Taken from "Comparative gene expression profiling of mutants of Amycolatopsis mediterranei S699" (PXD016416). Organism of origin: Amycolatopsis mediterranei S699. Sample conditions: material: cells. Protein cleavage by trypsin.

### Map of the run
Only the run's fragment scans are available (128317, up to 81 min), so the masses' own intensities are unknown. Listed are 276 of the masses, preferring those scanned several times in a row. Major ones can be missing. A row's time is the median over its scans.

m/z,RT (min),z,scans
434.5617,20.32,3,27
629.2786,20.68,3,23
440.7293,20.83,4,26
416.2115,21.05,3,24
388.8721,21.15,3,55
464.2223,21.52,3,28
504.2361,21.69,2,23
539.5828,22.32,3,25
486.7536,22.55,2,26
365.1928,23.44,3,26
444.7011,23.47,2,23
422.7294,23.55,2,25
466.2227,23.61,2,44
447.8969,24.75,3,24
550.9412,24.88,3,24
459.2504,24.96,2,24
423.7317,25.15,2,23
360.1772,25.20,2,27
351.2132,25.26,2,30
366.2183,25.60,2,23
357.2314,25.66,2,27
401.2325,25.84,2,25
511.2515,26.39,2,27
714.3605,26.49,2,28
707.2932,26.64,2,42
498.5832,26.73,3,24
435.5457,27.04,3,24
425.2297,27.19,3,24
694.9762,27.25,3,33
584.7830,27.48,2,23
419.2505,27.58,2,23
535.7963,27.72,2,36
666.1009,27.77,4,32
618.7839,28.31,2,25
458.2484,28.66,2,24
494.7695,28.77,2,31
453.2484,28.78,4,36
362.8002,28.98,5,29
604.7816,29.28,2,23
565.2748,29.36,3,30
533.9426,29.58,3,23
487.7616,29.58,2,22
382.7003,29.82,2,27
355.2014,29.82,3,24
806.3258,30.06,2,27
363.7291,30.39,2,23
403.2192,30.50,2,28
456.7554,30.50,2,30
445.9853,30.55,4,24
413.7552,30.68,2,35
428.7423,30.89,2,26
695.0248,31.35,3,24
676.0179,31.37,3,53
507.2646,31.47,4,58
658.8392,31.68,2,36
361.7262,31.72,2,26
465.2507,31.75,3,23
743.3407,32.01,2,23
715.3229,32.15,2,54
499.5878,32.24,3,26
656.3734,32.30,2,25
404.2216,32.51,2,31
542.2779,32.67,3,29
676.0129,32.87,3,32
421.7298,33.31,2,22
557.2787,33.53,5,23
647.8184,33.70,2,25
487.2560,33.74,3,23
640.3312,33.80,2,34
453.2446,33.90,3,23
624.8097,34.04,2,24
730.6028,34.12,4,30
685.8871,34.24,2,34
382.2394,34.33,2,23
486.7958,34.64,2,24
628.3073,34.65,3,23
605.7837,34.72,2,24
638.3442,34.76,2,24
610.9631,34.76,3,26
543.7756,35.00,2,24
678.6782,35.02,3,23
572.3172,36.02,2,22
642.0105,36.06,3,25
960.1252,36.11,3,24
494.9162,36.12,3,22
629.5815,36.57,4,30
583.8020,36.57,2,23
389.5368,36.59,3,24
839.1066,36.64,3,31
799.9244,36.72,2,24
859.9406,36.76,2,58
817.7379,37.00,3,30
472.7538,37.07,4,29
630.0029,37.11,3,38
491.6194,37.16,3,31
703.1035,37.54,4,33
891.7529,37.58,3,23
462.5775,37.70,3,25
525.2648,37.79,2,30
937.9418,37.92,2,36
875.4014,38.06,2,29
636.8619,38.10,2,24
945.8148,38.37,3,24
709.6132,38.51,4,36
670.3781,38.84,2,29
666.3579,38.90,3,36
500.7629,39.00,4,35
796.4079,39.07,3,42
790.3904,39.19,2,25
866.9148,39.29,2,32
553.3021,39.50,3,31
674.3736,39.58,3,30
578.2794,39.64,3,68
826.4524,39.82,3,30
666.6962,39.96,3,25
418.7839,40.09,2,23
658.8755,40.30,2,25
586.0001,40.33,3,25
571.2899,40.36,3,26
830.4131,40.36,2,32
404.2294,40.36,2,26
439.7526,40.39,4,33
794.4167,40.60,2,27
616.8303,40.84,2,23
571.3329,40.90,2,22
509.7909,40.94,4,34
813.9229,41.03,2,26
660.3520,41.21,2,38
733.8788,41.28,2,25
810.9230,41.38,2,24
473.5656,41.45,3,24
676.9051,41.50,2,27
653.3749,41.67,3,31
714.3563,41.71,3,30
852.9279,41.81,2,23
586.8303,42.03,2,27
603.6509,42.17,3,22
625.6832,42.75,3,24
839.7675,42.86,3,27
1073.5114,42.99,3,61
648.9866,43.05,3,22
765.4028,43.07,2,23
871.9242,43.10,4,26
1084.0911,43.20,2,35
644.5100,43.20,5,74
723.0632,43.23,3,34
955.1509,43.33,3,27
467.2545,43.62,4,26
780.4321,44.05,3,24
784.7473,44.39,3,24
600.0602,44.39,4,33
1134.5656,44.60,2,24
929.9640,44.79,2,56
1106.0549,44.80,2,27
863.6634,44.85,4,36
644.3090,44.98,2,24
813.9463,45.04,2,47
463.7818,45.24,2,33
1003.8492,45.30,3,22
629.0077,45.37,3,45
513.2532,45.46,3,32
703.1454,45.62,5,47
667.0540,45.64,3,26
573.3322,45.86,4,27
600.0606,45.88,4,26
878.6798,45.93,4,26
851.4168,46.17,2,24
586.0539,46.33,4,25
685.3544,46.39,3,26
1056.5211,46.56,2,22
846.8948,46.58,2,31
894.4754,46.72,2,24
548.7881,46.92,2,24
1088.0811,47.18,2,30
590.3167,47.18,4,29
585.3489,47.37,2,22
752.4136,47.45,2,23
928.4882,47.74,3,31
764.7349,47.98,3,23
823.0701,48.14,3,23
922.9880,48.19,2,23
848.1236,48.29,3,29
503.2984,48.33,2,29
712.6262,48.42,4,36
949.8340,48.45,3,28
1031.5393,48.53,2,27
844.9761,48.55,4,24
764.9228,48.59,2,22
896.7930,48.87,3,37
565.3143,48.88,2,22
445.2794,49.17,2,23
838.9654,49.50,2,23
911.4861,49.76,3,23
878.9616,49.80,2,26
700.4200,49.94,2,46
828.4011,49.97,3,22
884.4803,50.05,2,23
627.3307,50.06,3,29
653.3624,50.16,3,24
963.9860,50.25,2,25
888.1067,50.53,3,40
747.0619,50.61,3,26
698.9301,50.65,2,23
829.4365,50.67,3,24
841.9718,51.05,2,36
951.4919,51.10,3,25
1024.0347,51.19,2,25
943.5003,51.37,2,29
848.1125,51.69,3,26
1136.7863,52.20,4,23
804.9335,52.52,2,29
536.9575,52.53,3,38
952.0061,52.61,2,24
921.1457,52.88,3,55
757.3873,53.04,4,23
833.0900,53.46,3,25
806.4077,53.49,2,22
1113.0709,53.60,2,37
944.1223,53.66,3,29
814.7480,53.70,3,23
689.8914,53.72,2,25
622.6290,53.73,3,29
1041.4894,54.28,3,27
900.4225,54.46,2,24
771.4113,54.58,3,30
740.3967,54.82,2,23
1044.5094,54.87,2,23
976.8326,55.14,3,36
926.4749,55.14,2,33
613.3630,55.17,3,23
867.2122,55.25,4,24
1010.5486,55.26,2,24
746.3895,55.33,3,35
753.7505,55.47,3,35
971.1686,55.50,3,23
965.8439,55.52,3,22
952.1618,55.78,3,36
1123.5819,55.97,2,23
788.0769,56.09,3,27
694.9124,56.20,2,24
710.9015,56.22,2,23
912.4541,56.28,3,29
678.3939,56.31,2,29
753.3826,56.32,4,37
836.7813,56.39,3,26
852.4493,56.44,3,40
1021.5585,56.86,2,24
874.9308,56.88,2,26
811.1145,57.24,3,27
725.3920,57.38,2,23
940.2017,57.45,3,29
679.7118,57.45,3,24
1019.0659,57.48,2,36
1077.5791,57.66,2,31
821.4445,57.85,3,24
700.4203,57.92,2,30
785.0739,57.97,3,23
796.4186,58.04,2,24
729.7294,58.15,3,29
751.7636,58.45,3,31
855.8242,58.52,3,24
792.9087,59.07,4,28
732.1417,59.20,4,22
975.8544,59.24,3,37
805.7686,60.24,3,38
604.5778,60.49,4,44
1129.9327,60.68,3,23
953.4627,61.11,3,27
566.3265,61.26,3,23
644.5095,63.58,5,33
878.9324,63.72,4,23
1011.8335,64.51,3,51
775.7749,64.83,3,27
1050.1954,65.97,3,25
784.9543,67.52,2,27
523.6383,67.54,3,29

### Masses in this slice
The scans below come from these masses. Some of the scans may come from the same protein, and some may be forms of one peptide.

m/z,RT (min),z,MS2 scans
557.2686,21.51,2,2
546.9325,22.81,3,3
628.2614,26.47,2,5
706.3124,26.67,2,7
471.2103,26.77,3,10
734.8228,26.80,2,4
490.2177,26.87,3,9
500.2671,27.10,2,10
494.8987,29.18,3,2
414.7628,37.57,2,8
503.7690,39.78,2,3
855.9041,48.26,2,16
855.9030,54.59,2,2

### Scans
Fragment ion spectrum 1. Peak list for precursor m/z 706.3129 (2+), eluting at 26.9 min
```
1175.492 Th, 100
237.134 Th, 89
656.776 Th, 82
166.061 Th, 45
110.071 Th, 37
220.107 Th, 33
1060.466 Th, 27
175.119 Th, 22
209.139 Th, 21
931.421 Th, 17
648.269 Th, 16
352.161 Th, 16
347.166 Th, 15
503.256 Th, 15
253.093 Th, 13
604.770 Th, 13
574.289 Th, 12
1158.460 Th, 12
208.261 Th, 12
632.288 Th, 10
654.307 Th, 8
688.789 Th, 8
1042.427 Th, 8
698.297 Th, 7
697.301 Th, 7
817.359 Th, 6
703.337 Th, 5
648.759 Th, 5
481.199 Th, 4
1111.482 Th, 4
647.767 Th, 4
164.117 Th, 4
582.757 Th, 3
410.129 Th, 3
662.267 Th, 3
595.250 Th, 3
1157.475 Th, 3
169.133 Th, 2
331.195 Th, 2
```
Best hit: VHDENNEAGVGDR - very strong
Interpreted peaks:
H immonium	110.071
y1+	175.119
a2+	209.139
b2+	237.134
int(HD)	253.093
y3+	347.166
b3+	352.161
b4+	481.199
y5+	503.256
y6+	574.289
b5+	595.250
y12-H2O++	647.767
y12-NH3++	648.269
y12++	656.776
parent-H2O++	697.301
y7+	703.337
y9+	931.421
y10+	1060.466
y11-H2O+	1157.475
y11-NH3+	1158.460
y11+	1175.492

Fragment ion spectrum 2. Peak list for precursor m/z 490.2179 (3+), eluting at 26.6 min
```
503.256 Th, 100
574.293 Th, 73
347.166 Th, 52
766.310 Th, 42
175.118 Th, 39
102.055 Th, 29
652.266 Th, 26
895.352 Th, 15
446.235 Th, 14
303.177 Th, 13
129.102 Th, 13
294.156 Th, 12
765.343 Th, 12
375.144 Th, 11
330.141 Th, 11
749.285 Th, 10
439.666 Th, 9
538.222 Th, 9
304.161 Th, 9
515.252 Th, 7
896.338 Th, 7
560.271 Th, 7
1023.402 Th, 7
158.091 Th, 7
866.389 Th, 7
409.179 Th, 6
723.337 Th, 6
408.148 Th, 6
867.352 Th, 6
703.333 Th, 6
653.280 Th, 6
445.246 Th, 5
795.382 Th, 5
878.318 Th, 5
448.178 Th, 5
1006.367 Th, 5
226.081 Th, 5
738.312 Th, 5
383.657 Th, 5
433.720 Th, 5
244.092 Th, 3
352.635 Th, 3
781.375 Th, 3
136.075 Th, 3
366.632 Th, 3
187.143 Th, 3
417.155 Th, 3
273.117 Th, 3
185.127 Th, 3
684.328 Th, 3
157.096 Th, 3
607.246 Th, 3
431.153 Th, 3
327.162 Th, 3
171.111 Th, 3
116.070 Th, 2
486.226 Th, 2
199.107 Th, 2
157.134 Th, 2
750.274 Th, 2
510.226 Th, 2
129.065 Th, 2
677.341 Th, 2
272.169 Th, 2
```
Relative to scan 1, the neutral mass is about 57.02 Da heavier. Recurring here: that scan's y1+, y3+, y5+, y6+ and y7+. Moved by the same mass: that scan's b2+ to 294.156, b3+ to 409.179, b4+ to 538.222, b5+ to 652.266.
Best hit: [Carbamidomethyl]-VHDENNEAGVGDR - moderate; or VH[Carbamidomethyl]DENNEAGVGDR - very weak
Positional isomers that this scan does not fully resolve.
Interpreted peaks under the best match:
E immonium	102.055
int(AG)	129.065
a1+	129.102
b1+	157.096
y1-NH3+	158.091
y1+	175.118
int(EN-H2O)	226.081
int(EN)	244.092
y2-NH3+	273.117
b2+	294.156
y3-NH3+	330.141
y3+	347.166
b6-NH3++	375.144
b6++	383.657
b3+	409.179
b7-NH3++	439.666
y4+	446.235
b7++	448.178
y5-NH3+	486.226
y5+	503.256
a4+	510.226
b4+	538.222
y6+	574.293
b5+	652.266
y7+	703.333
a6+	738.312
b6-NH3+	749.285
b6+	766.310
a7+	867.352
b7-NH3+	878.318
b7+	895.352
b9+	1023.402

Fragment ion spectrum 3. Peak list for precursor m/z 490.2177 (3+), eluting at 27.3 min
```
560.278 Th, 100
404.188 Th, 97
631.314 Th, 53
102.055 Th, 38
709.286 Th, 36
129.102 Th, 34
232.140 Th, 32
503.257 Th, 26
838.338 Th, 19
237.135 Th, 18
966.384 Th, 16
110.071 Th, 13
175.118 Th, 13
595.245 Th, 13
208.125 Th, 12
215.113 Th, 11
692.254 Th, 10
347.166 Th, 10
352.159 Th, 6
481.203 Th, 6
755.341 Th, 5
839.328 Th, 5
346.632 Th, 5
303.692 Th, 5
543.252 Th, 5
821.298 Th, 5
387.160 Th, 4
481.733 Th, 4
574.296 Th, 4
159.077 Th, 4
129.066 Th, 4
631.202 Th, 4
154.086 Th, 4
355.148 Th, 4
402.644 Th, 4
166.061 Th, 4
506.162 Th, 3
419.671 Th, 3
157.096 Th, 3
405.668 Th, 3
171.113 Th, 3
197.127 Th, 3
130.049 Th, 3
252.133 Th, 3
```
Relative to scan 1, this peptide measures about 57.02 Da heavier. The peaks in common include scan 1's b2+, b3+, b4+, b5+ and y1+. Shifted by that mass: scan 1's y3+ to 404.188, y5+ to 560.278, y6+ to 631.314.
Best hit: VHDENNEAGVGD[Carbamidomethyl]R - weak
Interpreted peaks:
E immonium	102.055
H immonium	110.071
int(AG)	129.066
int(GV-CO)	129.102
int(GV)	157.096
y1+	175.118
b2+	237.135
y4++	252.133
b6-NH3++	346.632
y2+	347.166
b3+	352.159
b6++	355.148
y3-NH3+	387.160
y3+	404.188
b7++	419.671
b4+	481.203
y4+	503.257
y5-NH3+	543.252
y5+	560.278
b5+	595.245
y6+	631.314
b6-NH3+	692.254
b6+	709.286
b7-NH3+	821.298
b7+	838.338
b9+	966.384

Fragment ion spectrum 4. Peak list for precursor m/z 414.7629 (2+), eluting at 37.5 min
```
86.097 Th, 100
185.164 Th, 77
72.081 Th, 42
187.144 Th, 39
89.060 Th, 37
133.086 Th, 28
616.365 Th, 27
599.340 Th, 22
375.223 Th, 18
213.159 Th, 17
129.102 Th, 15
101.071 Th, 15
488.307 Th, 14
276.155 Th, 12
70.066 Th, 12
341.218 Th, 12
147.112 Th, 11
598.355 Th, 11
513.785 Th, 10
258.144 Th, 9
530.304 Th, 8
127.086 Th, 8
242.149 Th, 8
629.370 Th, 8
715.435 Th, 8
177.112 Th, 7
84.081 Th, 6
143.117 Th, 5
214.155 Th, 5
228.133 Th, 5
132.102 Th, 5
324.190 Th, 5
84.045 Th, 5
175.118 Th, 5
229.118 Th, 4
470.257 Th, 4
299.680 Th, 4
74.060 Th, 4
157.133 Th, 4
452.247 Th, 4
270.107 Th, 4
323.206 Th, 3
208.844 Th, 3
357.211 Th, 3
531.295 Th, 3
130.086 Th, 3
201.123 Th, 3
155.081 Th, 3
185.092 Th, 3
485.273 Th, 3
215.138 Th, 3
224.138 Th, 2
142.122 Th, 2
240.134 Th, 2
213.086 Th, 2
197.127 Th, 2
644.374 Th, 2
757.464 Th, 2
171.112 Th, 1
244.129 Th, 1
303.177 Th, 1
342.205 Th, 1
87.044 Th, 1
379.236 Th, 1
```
Best hit: LVQIVEK - very strong
Interpreted peaks:
V immonium	72.081
E-H2O immonium	84.045
K-NH3 immonium	84.081
L/I immonium	86.097
Q immonium	101.071
y1-H2O+	129.102
y1-NH3+	130.086
y1+	147.112
a2+	185.164
int(VE-CO)	201.123
b2+	213.159
int(QI-CO)	214.155
int(VQ)	228.133
int(VE)	229.118
int(QI)	242.149
y2-H2O+	258.144
y2+	276.155
y5-H2O++	299.680
b3-H2O+	323.206
b3-NH3+	324.190
b3+	341.218
y3-H2O+	357.211
y3+	375.223
int(QIVE)	470.257
y4+	488.307
y5-H2O+	598.355
y5-NH3+	599.340
y5+	616.365
y6+	715.435

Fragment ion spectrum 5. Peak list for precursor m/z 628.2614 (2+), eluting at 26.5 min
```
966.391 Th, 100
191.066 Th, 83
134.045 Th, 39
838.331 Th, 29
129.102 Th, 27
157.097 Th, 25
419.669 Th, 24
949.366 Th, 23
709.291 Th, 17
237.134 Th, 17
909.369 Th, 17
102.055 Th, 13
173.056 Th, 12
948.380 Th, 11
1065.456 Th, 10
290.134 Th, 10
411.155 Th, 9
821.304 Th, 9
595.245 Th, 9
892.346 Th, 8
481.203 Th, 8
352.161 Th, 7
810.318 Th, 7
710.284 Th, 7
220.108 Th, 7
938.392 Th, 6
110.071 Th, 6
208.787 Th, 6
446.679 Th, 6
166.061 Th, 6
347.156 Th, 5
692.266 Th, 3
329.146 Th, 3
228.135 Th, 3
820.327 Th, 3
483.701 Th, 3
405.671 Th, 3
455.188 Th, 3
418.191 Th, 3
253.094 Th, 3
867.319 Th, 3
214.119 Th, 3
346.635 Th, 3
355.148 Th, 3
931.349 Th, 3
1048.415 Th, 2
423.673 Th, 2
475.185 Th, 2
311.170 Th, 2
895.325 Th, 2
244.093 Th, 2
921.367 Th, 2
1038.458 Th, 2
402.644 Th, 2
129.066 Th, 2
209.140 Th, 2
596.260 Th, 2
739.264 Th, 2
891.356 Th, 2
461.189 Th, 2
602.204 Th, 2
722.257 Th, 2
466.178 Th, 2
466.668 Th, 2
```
Relative to scan 1, this peptide measures about 156.10 Da lighter. Shared peaks include scan 1's b2+, b3+, b4+ and b5+. Moved by the same mass: that scan's y3+ to 191.066 (y2+ here), y5+ to 347.156 (y4+ here), y6+ to 418.191 (y5+ here).
Best hit: VHDENNEAGVGD - very strong
Interpreted peaks:
E immonium	102.055
H immonium	110.071
int(AG)	129.066
int(GV-CO)	129.102
y1+	134.045
int(GV)	157.097
y2-H2O+	173.056
y2+	191.066
a2+	209.140
int(GVG)	214.119
int(AGV)	228.135
b2+	237.134
int(EN)	244.093
int(HD)	253.094
y3+	290.134
y4-H2O+	329.146
b6-NH3++	346.635
y4+	347.156
b3+	352.161
b6++	355.148
b7-NH3++	411.155
y5+	418.191
b7++	419.669
b8-NH3++	446.679
b8++	455.188
b9-NH3++	475.185
b4+	481.203
b9++	483.701
b5+	595.245
b6-NH3+	692.266
b6+	709.291
b7-H2O+	820.327
b7-NH3+	821.304
b7+	838.331
b8-H2O+	891.356
b8-NH3+	892.346
b8+	909.369
a9+	938.392
b9-H2O+	948.380
b9-NH3+	949.366
b9+	966.391
b10+	1065.456

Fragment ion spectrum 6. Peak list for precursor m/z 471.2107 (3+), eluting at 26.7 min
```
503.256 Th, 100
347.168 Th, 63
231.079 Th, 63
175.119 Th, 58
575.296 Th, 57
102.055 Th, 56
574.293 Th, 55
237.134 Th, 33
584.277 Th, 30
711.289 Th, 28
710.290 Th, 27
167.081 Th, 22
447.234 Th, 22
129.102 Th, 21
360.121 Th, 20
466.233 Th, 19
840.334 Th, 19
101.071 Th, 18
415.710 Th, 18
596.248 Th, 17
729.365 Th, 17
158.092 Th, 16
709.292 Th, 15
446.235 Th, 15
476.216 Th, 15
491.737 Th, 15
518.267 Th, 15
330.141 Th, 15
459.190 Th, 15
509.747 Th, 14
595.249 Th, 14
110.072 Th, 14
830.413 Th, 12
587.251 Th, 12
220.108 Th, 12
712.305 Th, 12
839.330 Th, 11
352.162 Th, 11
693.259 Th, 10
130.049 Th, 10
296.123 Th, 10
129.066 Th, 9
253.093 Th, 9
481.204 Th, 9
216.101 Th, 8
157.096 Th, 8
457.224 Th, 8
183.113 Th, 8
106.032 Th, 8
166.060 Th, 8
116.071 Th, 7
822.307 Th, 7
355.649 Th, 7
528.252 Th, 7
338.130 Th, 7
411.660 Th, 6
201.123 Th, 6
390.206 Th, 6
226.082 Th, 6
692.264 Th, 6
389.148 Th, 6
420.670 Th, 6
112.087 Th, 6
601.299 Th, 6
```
The same neutral mass as scan 1, at another charge and at about the same time. Recurring here: that scan's b2+, b3+, b4+, b5+, y1+, y3+, y5+ and y6+.
Best hit: VHDENNEAGVGDR - very strong
Interpreted peaks:
E immonium	102.055
H immonium	110.072
R-NH3 immonium	112.087
y1-NH3+	158.092
y1+	175.119
b2+	237.134
y3-NH3+	330.141
y3+	347.168
b3+	352.162
y4+	446.235
b4+	481.204
y5+	503.256
y6+	574.293
b5+	595.249
b6-NH3+	692.264
b6+	709.292

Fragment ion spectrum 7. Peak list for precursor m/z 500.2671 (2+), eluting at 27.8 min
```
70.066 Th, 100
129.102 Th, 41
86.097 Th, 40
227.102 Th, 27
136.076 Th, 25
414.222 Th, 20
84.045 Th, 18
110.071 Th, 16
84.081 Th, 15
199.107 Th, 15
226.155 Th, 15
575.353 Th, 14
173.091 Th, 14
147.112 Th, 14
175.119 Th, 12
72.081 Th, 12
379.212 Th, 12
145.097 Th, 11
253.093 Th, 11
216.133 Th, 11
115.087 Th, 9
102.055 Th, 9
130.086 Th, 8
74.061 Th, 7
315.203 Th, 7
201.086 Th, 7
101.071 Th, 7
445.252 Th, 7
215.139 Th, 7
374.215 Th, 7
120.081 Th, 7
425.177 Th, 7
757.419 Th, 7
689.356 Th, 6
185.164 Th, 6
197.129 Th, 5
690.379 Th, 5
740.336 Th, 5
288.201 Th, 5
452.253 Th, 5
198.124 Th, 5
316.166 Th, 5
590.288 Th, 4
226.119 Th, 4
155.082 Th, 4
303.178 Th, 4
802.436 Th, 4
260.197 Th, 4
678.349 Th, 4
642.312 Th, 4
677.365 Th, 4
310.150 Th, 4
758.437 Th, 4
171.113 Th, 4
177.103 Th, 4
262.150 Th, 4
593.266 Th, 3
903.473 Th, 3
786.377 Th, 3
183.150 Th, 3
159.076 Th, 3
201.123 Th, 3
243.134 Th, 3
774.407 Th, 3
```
Best hit: TAHDPAFIK - very strong
Interpreted peaks:
P immonium	70.066
a1+	74.061
K-NH3 immonium	84.081
L/I immonium	86.097
H immonium	110.071
F immonium	120.081
y1-H2O+	129.102
y1-NH3+	130.086
a2+	145.097
y1+	147.112
b2-H2O+	155.082
b2+	173.091
int(HD)	253.093
y2+	260.197
b3+	310.150
int(PAF)	316.166
y7++	414.222
b4+	425.177
y5+	575.353
b6+	593.266
y6+	690.379
b7+	740.336

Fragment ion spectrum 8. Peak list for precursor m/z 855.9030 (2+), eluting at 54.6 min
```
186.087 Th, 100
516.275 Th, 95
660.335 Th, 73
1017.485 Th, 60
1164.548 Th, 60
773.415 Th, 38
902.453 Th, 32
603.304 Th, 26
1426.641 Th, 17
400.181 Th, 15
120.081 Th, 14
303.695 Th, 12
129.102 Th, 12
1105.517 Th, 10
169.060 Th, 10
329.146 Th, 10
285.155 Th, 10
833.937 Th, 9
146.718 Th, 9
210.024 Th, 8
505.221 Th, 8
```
Best hit: ANVDFFDELGSPGGASK - very strong
Interpreted peaks:
F immonium	120.081
y1-H2O+	129.102
b2-NH3+	169.060
b2+	186.087
b3+	285.155
int(NVD)	329.146
b4+	400.181
y6+	516.275
y7+	603.304
y9+	773.415
y10+	902.453
y11+	1017.485
y12+	1164.548
y14+	1426.641

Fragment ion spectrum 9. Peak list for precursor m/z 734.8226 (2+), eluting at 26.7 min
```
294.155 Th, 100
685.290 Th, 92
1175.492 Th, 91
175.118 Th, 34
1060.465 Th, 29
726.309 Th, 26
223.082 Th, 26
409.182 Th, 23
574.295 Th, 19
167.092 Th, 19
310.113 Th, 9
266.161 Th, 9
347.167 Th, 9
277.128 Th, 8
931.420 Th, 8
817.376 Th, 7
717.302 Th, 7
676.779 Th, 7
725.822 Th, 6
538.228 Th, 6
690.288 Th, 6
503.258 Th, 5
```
Against scan 1, this peptide measures about 57.02 Da heavier. Recurring here: scan 1's y1+, y3+, y5+, y6+, y9+, y10+ and y11+. Shifted by that mass, divided by the ion's charge: that scan's b2+ to 294.155, b3+ to 409.182, b4+ to 538.228, y12++ to 685.290.
Best hit: VH[Carbamidomethyl]DENNEAGVGDR - moderate
Interpreted peaks:
y1+	175.118
a2+	266.161
b2+	294.155
int(H[Carbamidomethyl]D)	310.113
y3+	347.167
b3+	409.182
y5+	503.258
b4+	538.228
y6+	574.295
y12-NH3++	676.779
y12++	685.290
parent-H2O++	725.822
parent-NH3++	726.309
y8+	817.376
y9+	931.420
y10+	1060.465
y11+	1175.492

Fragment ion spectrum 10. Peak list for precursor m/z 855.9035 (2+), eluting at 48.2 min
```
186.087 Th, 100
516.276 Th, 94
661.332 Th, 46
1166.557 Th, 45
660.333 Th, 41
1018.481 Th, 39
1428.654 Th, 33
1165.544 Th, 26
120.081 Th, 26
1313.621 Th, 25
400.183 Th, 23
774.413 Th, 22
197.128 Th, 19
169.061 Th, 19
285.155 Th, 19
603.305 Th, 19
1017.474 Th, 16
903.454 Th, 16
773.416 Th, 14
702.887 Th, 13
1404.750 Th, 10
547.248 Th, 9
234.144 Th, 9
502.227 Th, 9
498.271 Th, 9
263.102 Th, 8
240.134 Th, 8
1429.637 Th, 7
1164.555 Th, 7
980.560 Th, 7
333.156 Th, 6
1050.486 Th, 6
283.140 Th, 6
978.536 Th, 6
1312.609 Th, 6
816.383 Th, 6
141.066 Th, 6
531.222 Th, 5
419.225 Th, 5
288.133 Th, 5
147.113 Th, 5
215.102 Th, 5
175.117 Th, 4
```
Same precursor as scan 8, but 6 min earlier. The peaks in common include that scan's b2+, b3+, b4+, y6+, y7+, y9+, y11+ and y12+.
Best hit: ANVDFFDELGSPGGASK - very strong
Interpreted peaks:
F immonium	120.081
y1+	147.113
b2-NH3+	169.061
b2+	186.087
int(VD)	215.102
y2+	234.144
int(DF)	263.102
int(PGGA)	283.140
b3+	285.155
b4+	400.183
y5+	419.225
y6-H2O+	498.271
y6+	516.276
b5+	547.248
y7+	603.305
y8+	660.333
y9+	773.416
y11+	1017.474
y12+	1164.555

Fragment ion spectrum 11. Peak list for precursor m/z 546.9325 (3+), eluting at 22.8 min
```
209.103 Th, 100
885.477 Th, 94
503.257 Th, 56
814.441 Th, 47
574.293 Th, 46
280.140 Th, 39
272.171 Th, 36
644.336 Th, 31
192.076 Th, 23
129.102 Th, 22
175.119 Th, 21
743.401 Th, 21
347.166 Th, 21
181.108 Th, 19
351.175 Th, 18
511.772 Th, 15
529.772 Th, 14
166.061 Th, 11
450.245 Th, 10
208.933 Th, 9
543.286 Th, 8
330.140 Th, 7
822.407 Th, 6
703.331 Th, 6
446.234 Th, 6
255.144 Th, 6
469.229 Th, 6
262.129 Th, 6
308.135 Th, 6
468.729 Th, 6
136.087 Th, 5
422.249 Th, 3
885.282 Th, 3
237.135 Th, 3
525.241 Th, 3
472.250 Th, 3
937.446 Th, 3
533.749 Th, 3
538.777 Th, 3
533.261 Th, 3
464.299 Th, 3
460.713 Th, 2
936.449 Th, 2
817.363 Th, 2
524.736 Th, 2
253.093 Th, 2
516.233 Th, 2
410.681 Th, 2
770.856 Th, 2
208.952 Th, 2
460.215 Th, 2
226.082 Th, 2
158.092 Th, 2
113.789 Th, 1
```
Compared with scan 1, this peptide measures about 227.16 Da heavier. Recurring here: scan 1's y1+, y3+, y5+, y6+ and y7+. Shifted by that mass: that scan's b2+ to 464.299 (b4+ here), b5+ to 822.407 (b7+ here).
Best hit: VKVHDENNEAGVGDR - very strong
Interpreted peaks:
y1-NH3+	158.092
y1+	175.119
y3-NH3+	330.140
y3+	347.166
y4+	446.234
b8-NH3++	460.215
b4+	464.299
b8++	468.729
b8++ isotope	469.229
y5+	503.257
b9-NH3++	524.736
b9-NH3++ isotope	525.241
y6+	574.293
y7+	703.331
b7+	822.407
b8+	936.449
b8+ isotope	937.446
Probably co-isolated: AHAAVTAAEPR [z=2] - b2+ 209.103, y2+ 272.171, b3+ 280.140, b4+ 351.175, b5+ 450.245, y4+ 472.250, y5+ 543.286, y6+ 644.336, y7+ 743.401, y8+ 814.441, y9+ 885.477

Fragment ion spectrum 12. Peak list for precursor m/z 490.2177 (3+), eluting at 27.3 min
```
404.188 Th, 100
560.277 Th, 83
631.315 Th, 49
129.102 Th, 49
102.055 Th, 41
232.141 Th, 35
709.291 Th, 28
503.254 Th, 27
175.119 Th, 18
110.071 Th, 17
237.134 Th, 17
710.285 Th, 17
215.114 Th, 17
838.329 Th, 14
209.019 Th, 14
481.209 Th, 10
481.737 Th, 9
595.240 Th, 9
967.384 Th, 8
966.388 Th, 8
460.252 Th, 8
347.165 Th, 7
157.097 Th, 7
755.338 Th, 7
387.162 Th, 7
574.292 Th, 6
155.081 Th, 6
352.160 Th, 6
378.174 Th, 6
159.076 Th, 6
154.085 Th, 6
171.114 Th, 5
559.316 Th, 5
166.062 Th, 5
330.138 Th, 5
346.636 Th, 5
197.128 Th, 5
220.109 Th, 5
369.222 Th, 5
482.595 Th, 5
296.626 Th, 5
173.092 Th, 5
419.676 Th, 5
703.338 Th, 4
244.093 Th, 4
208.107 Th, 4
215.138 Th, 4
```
Against scan 1, this peptide measures about 57.02 Da heavier. Shared peaks include scan 1's b2+, b3+, b4+, b5+ and y1+. Moved by the same mass: that scan's y3+ to 404.188, y5+ to 560.277, y6+ to 631.315.
Best hit: VHDENNEAGVGD[Carbamidomethyl]R - moderate
Interpreted peaks:
E immonium	102.055
H immonium	110.071
int(GV-CO)	129.102
int(GV)	157.097
y1+	175.119
b2+	237.134
int(EN)	244.093
y2-NH3+	330.138
b6-NH3++	346.636
y2+	347.165
b3+	352.160
y3-NH3+	387.162
y3+	404.188
b7++	419.676
b4+	481.209
y4+	503.254
y5+	560.277
b5+	595.240
y6+	631.315
b6+	709.291
b7+	838.329
b9+	966.388
b9+ isotope	967.384

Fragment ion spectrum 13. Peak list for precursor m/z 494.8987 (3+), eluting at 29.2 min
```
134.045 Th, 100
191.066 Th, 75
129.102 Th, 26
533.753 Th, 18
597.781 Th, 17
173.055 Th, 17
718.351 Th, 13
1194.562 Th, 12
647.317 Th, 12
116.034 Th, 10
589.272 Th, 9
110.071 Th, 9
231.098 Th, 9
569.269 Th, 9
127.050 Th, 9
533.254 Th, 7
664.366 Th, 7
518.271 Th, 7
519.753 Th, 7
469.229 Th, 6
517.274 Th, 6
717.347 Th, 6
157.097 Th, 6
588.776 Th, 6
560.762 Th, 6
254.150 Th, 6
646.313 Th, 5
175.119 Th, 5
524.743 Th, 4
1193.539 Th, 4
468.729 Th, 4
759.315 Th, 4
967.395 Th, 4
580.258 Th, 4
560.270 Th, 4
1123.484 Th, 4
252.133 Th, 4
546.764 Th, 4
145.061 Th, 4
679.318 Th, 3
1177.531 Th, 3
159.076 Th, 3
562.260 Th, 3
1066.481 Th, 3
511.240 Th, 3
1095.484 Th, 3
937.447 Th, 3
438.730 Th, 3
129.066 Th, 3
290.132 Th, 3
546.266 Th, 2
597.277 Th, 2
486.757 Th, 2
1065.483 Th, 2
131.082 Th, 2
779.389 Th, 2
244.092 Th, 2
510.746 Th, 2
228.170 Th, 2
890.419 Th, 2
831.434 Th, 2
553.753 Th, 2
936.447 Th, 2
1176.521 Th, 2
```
Against scan 11, the neutral mass is about 156.10 Da lighter. Recurring here: that scan's b8+ and b8++. Moved by the same mass: scan 11's y3+ to 191.066 (y2+ here), y4+ to 290.132 (y3+ here).
Best hit: VKVHDENNEAGVGD - moderate
Interpreted peaks:
H immonium	110.071
y1-H2O+	116.034
int(AG)	129.066
int(GV-CO)	129.102
y1+	134.045
int(GV)	157.097
y2-H2O+	173.055
y2+	191.066
b2+	228.170
int(EN)	244.092
y3+	290.132
b8++	468.729
b9-NH3++	524.743
b9++	533.254
b11++	597.277
b8+	936.447
b9+	1065.483
b11-NH3+	1176.521
b11+	1193.539

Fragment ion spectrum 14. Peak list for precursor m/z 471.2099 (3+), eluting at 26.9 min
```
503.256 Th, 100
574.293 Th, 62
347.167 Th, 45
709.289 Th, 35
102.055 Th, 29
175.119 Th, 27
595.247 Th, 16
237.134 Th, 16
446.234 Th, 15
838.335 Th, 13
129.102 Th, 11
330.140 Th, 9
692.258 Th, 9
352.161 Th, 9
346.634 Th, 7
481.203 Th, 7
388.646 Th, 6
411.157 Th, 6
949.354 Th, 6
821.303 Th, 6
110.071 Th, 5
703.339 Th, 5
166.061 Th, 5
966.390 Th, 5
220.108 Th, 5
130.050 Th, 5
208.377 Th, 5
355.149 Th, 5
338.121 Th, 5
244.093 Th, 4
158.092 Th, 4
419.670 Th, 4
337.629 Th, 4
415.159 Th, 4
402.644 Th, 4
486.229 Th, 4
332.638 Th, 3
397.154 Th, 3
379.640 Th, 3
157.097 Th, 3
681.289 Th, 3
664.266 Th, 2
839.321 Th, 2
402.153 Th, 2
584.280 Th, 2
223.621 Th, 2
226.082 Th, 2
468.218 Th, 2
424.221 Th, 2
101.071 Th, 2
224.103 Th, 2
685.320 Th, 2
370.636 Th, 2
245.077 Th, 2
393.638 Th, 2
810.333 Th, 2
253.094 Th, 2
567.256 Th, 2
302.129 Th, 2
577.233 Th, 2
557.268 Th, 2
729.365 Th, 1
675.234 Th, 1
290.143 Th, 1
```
Same precursor as scan 6 and at about the same time. Recurring here: that scan's b4+, b5+, b6+, y1+, y3+, y4+, y5+ and y6+.
Best hit: VHDENNEAGVGDR - very strong
Interpreted peaks:
E immonium	102.055
H immonium	110.071
int(GV-CO)	129.102
int(GV)	157.097
y1-NH3+	158.092
y1+	175.119
y4++	223.621
int(EN-H2O)	226.082
b2+	237.134
int(EN)	244.093
int(DE)	245.077
int(HD)	253.094
y2+	290.143
y3-NH3+	330.140
b6-NH3++	346.634
y3+	347.167
b3+	352.161
b6++	355.149
b7-NH3++	411.157
b7++	419.670
y4+	446.234
b4+	481.203
y5-NH3+	486.229
y5+	503.256
y6-NH3+	557.268
y6+	574.293
b5-H2O+	577.233
b5+	595.247
a6+	681.289
y7-H2O+	685.320
b6-NH3+	692.258
y7+	703.339
b6+	709.289
a7+	810.333
b7-NH3+	821.303
b7+	838.335
b9-NH3+	949.354
b9+	966.390

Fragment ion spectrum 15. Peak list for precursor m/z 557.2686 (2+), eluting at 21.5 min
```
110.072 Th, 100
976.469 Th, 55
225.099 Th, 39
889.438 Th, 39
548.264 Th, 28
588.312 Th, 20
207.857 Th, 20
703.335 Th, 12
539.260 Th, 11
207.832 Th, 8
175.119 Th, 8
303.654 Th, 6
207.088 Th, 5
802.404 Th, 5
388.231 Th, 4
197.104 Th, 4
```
Best hit: HSSVDAEAAAR - very strong
Interpreted peaks:
H immonium	110.072
y1+	175.119
a2+	197.104
b2-H2O+	207.088
b2+	225.099
y4+	388.231
parent-H2O++	548.264
y6+	588.312
y7+	703.335
y8+	802.404
y9+	889.438
y10+	976.469

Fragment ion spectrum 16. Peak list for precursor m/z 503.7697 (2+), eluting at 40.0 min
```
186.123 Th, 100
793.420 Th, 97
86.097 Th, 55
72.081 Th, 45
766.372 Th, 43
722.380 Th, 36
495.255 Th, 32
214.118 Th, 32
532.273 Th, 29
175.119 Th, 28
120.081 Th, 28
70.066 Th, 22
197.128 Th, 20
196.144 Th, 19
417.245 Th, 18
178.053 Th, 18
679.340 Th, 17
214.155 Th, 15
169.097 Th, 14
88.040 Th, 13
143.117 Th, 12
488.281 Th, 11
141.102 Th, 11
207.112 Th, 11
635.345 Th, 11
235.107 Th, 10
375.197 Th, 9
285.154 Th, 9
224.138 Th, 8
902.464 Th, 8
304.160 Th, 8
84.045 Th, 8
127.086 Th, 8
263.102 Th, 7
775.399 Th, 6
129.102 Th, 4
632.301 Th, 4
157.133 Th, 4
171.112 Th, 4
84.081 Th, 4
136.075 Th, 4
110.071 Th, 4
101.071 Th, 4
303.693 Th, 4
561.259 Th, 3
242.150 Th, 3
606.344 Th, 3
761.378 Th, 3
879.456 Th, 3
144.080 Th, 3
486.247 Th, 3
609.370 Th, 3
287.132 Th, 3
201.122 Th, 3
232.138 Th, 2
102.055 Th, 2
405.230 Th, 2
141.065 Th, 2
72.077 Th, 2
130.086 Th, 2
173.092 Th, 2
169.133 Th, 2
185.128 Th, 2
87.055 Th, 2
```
Best hit: NVASFLAER - very strong
Interpreted peaks:
V immonium	72.081
E-H2O immonium	84.045
L/I immonium	86.097
a1+	87.055
E immonium	102.055
F immonium	120.081
int(VA-CO)	143.117
int(LA-CO)	157.133
int(VA)	171.112
y1+	175.119
int(LA)	185.128
a2+	186.123
int(SF-CO)	207.112
b2+	214.118
int(SF)	235.107
b3+	285.154
y2-NH3+	287.132
y2+	304.160
y3+	375.197
y4+	488.281
parent-NH3++	495.255
y5+	635.345
y6+	722.380
y7-H2O+	775.399
y7+	793.420
Probably co-isolated: QLSFDIER [z=2] - b2+ 242.150, y3+ 417.245, y4+ 532.273, y5+ 679.340, y6+ 766.372, y7+ 879.456

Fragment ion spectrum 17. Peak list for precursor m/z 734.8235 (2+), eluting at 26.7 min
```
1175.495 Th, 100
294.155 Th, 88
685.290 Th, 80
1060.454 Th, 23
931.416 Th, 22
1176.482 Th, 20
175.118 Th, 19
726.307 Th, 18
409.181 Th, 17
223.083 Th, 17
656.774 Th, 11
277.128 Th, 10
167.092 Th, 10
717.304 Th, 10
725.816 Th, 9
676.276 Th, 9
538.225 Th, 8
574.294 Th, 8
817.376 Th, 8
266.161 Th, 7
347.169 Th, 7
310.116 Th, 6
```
Relative to scan 1, this peptide measures about 57.02 Da heavier. The peaks in common include scan 1's y1+, y3+, y6+, y9+, y10+ and y11+. Shifted by that mass, divided by the ion's charge: scan 1's b2+ to 294.155, b3+ to 409.181, b4+ to 538.225, y12++ to 685.290.
Best hit: VH[Carbamidomethyl]DENNEAGVGDR - weak; or [Carbamidomethyl]-VHDENNEAGVGDR - very weak
Positional isomers that this scan does not fully resolve.
Interpreted peaks under the best match:
y1+	175.118
a2+	266.161
b2+	294.155
int(H[Carbamidomethyl]D)	310.116
y3+	347.169
b3+	409.181
b4+	538.225
y6+	574.294
y12-H2O++	676.276
y12++	685.290
parent-H2O++	725.816
parent-NH3++	726.307
y8+	817.376
y9+	931.416
y10+	1060.454
y11+	1175.495

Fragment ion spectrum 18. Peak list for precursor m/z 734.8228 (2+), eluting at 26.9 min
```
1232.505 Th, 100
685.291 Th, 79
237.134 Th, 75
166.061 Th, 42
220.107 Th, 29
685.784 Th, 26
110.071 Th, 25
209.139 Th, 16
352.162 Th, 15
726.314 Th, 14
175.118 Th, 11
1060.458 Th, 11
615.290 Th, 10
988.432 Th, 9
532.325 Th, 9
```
Best hit: VHDENNE[Carbamidomethyl]AGVGDR - very weak; or VHDENNEAGVGD[Carbamidomethyl]R - very weak
Positional isomers that this scan does not fully resolve.
Interpreted peaks under the best match:
H immonium	110.071
y1+	175.118
a2+	209.139
b2+	237.134
b3+	352.162
y12++	685.291
parent-NH3++	726.314
y9+	988.432
y11+	1232.505

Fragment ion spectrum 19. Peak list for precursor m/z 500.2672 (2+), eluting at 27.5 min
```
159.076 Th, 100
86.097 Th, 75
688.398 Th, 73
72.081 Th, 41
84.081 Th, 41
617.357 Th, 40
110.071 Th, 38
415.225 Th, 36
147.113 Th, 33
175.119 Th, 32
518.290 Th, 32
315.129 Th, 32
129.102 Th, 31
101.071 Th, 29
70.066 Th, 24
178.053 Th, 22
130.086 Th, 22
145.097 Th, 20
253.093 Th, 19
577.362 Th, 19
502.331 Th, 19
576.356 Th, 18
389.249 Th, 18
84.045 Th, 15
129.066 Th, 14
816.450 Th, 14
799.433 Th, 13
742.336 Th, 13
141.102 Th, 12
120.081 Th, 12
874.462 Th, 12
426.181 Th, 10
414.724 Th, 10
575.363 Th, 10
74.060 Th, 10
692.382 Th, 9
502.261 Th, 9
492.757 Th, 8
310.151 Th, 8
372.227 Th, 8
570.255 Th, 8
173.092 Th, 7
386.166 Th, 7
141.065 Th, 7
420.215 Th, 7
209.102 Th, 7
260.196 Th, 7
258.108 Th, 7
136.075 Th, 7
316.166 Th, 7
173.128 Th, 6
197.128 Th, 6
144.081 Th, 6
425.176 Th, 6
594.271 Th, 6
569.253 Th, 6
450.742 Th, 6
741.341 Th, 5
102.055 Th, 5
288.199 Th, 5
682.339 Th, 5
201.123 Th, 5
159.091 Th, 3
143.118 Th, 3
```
The same precursor as scan 7 and at about the same time. The peaks in common include that scan's b2+, b3+, b4+, y1+ and y2+.
Best hit: TAHDPAFIK - very strong
Interpreted peaks:
P immonium	70.066
a1+	74.060
K-NH3 immonium	84.081
L/I immonium	86.097
H immonium	110.071
F immonium	120.081
y1-H2O+	129.102
y1-NH3+	130.086
a2+	145.097
y1+	147.113
b2+	173.092
y2+	260.196
b3+	310.151
int(PAF)	316.166
b4+	425.176

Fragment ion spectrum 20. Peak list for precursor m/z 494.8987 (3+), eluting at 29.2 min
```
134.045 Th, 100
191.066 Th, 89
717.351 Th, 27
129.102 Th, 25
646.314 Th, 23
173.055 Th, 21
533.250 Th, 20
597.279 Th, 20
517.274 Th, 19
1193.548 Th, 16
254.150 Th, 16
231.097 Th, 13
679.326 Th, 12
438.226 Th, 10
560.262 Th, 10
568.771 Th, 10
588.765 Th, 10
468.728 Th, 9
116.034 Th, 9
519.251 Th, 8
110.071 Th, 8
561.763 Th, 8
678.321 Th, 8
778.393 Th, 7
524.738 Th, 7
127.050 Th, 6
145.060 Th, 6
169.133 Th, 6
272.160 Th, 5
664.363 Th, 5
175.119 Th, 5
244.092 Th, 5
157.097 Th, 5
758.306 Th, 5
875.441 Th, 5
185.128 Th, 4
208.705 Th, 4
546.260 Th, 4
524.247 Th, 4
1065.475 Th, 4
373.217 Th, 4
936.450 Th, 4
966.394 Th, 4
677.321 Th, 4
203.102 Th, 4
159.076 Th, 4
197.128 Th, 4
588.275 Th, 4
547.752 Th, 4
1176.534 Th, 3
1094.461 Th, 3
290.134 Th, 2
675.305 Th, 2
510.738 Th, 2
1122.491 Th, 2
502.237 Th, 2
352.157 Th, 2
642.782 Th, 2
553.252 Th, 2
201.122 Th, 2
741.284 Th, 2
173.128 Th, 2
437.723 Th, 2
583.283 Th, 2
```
Against scan 11, this peptide measures about 156.10 Da lighter. Recurring here: scan 11's b8+ and b8++. Moved by the same mass: scan 11's y3+ to 191.066 (y2+ here), y4+ to 290.134 (y3+ here).
Best hit: VKVHDENNEAGVGD - strong
Interpreted peaks:
H immonium	110.071
y1-H2O+	116.034
int(GV-CO)	129.102
y1+	134.045
int(GV)	157.097
y2-H2O+	173.055
y2+	191.066
int(EN)	244.092
y3+	290.134
b8++	468.728
b9-H2O++	524.247
b9-NH3++	524.738
b9++	533.250
b10++	568.771
b11-H2O++	588.275
b11-NH3++	588.765
b11++	597.279
b8+	936.450
b11-NH3+	1176.534
b11+	1193.548

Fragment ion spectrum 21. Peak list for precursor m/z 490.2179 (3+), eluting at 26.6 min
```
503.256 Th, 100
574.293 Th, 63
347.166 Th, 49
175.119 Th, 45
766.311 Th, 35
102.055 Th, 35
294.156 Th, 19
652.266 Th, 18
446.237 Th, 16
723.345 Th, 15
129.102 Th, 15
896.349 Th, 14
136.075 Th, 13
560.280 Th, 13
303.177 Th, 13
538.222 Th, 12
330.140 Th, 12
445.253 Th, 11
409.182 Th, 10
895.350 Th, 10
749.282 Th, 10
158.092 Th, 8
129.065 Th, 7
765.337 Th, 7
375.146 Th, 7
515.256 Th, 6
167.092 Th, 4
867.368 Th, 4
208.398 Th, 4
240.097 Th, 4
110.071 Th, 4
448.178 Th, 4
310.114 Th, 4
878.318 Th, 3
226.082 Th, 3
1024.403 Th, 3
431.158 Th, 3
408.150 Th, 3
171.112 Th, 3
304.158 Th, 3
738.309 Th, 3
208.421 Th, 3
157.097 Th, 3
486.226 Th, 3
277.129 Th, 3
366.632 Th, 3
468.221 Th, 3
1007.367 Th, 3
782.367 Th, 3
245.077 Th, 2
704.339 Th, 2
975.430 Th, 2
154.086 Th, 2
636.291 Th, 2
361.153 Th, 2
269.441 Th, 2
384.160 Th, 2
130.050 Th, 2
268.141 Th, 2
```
Against scan 1, the neutral mass is about 57.02 Da heavier. The peaks in common include that scan's y1+, y3+, y5+ and y6+. Moved by the same mass: that scan's b2+ to 294.156, b3+ to 409.182, b4+ to 538.222, b5+ to 652.266.
Best hit: [Carbamidomethyl]-VHDENNEAGVGDR - moderate; or VH[Carbamidomethyl]DENNEAGVGDR - very weak
Positional isomers that this scan does not fully resolve.
Interpreted peaks under the best match:
E immonium	102.055
H immonium	110.071
int(AG)	129.065
a1+	129.102
b1+	157.097
y1-NH3+	158.092
y1+	175.119
int(DE)	245.077
b2+	294.156
y3-NH3+	330.140
y3+	347.166
b6-NH3++	375.146
b3+	409.182
y4+	446.237
b7++	448.178
y5-NH3+	486.226
y5+	503.256
b4+	538.222
y6+	574.293
b5+	652.266
b6-NH3+	749.282
b6+	766.311
b7-NH3+	878.318
b7+	895.350

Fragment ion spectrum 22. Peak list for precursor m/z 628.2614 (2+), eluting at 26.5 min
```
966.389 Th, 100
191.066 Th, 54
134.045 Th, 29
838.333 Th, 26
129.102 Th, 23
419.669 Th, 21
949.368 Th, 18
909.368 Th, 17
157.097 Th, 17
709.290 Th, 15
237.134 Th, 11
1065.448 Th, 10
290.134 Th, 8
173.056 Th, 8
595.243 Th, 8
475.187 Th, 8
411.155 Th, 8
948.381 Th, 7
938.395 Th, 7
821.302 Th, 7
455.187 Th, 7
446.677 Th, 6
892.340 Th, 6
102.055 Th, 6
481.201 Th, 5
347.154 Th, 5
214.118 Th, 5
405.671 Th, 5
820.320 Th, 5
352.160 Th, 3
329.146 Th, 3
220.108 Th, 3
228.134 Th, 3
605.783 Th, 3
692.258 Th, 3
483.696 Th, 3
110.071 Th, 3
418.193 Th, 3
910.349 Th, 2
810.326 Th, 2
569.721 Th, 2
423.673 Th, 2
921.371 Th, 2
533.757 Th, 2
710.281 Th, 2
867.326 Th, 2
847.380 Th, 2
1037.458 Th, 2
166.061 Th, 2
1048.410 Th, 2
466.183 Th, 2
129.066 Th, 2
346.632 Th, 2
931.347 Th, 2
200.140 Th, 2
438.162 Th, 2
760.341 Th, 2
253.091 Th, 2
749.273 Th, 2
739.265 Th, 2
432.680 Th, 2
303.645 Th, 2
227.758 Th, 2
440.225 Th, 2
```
Same precursor as scan 5 and at about the same time. Recurring here: scan 5's b9+, b9++, b10+, y1+, y2+, y3+, y4+ and y5+.
Best hit: VHDENNEAGVGD - very strong
Interpreted peaks:
E immonium	102.055
H immonium	110.071
int(AG)	129.066
int(GV-CO)	129.102
y1+	134.045
int(GV)	157.097
y2-H2O+	173.056
y2+	191.066
int(GVG)	214.118
int(AGV)	228.134
b2+	237.134
int(HD)	253.091
y3+	290.134
y4-H2O+	329.146
b6-NH3++	346.632
y4+	347.154
b3+	352.160
b7-NH3++	411.155
y5+	418.193
b7++	419.669
b8-NH3++	446.677
b8++	455.187
b9-NH3++	475.187
b4+	481.201
b9++	483.696
y11-H2O++	569.721
b5+	595.243
b6-NH3+	692.258
b6+	709.290
b7-H2O+	820.320
b7-NH3+	821.302
b7+	838.333
b8-NH3+	892.340
b8+	909.368
a9+	938.395
b9-H2O+	948.381
b9-NH3+	949.368
b9+	966.389
a10+	1037.458
b10+	1065.448

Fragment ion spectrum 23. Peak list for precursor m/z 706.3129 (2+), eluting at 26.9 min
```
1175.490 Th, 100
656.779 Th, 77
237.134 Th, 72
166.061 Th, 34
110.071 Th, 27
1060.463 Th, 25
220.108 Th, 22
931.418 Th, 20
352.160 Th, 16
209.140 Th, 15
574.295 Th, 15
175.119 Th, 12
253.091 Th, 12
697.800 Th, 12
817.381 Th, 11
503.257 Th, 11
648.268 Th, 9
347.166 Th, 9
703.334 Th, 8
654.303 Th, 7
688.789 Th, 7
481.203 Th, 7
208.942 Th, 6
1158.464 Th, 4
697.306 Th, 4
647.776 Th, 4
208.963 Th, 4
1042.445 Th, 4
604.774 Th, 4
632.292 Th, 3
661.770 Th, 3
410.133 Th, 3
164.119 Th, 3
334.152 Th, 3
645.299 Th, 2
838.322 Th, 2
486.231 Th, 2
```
Same precursor as scan 1 and at about the same time. The peaks in common include scan 1's y3+, y5+, y6+, y7+, y9+, y10+, y11+ and y12++.
Best hit: VHDENNEAGVGDR - very strong
Interpreted peaks:
H immonium	110.071
y1+	175.119
a2+	209.140
b2+	237.134
int(HD)	253.091
b3-H2O+	334.152
y3+	347.166
b3+	352.160
b4+	481.203
y5-NH3+	486.231
y5+	503.257
y6+	574.295
y12-H2O++	647.776
y12-NH3++	648.268
y12++	656.779
parent-H2O++	697.306
parent-NH3++	697.800
y7+	703.334
y8+	817.381
b7+	838.322
y9+	931.418
y10-H2O+	1042.445
y10+	1060.463
y11-NH3+	1158.464
y11+	1175.490

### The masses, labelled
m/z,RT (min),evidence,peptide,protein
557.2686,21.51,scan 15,HSSVDAEAAAR,Uncharacterized protein (A0A9R0U895)
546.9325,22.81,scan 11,VKVHDENNEAGVGDR,rpsQ
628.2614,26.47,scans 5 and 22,VHDENNEAGVGD,rpsQ
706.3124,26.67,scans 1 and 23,VHDENNEAGVGDR,rpsQ
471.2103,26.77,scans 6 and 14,VHDENNEAGVGDR,rpsQ
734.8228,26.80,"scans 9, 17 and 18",VH[Carbamidomethyl]DENNEAGVGDR (uncertain),"rpsQ, if the peptide is right"
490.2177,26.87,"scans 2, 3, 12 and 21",[Carbamidomethyl]-VHDENNEAGVGDR (site uncertain),rpsQ
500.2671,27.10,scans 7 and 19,TAHDPAFIK,Ferredoxin (A0A9R0U6F0)
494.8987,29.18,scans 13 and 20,VKVHDENNEAGVGD,rpsQ
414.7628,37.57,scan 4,LVQIVEK,rpsQ
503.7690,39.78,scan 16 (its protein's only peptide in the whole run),NVASFLAER,Proline racemase (A0A9R0NW61) (rests on one peptide)
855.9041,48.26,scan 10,ANVDFFDELGSPGGASK,Ferredoxin (A0A9R0U6F0)
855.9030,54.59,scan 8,ANVDFFDELGSPGGASK,Ferredoxin (A0A9R0U6F0)

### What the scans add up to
- Scans 1, 2, 4, 5, 6, 11, 14, 20, 21, 22 and 23: 5 peptides of Small ribosomal subunit protein uS17 (rpsQ, A0A9R0U646). These scans cover residues 53-67 and 84-90 of its 92 residues. Scans 3, 9, 12, 13, 17 and 18 may belong here too.
- Scans 7, 8, 10 and 19: 2 peptides of Ferredoxin (RAM_05220, A0A9R0U6F0). These scans cover residues 71-87 and 91-99 of its 106 residues.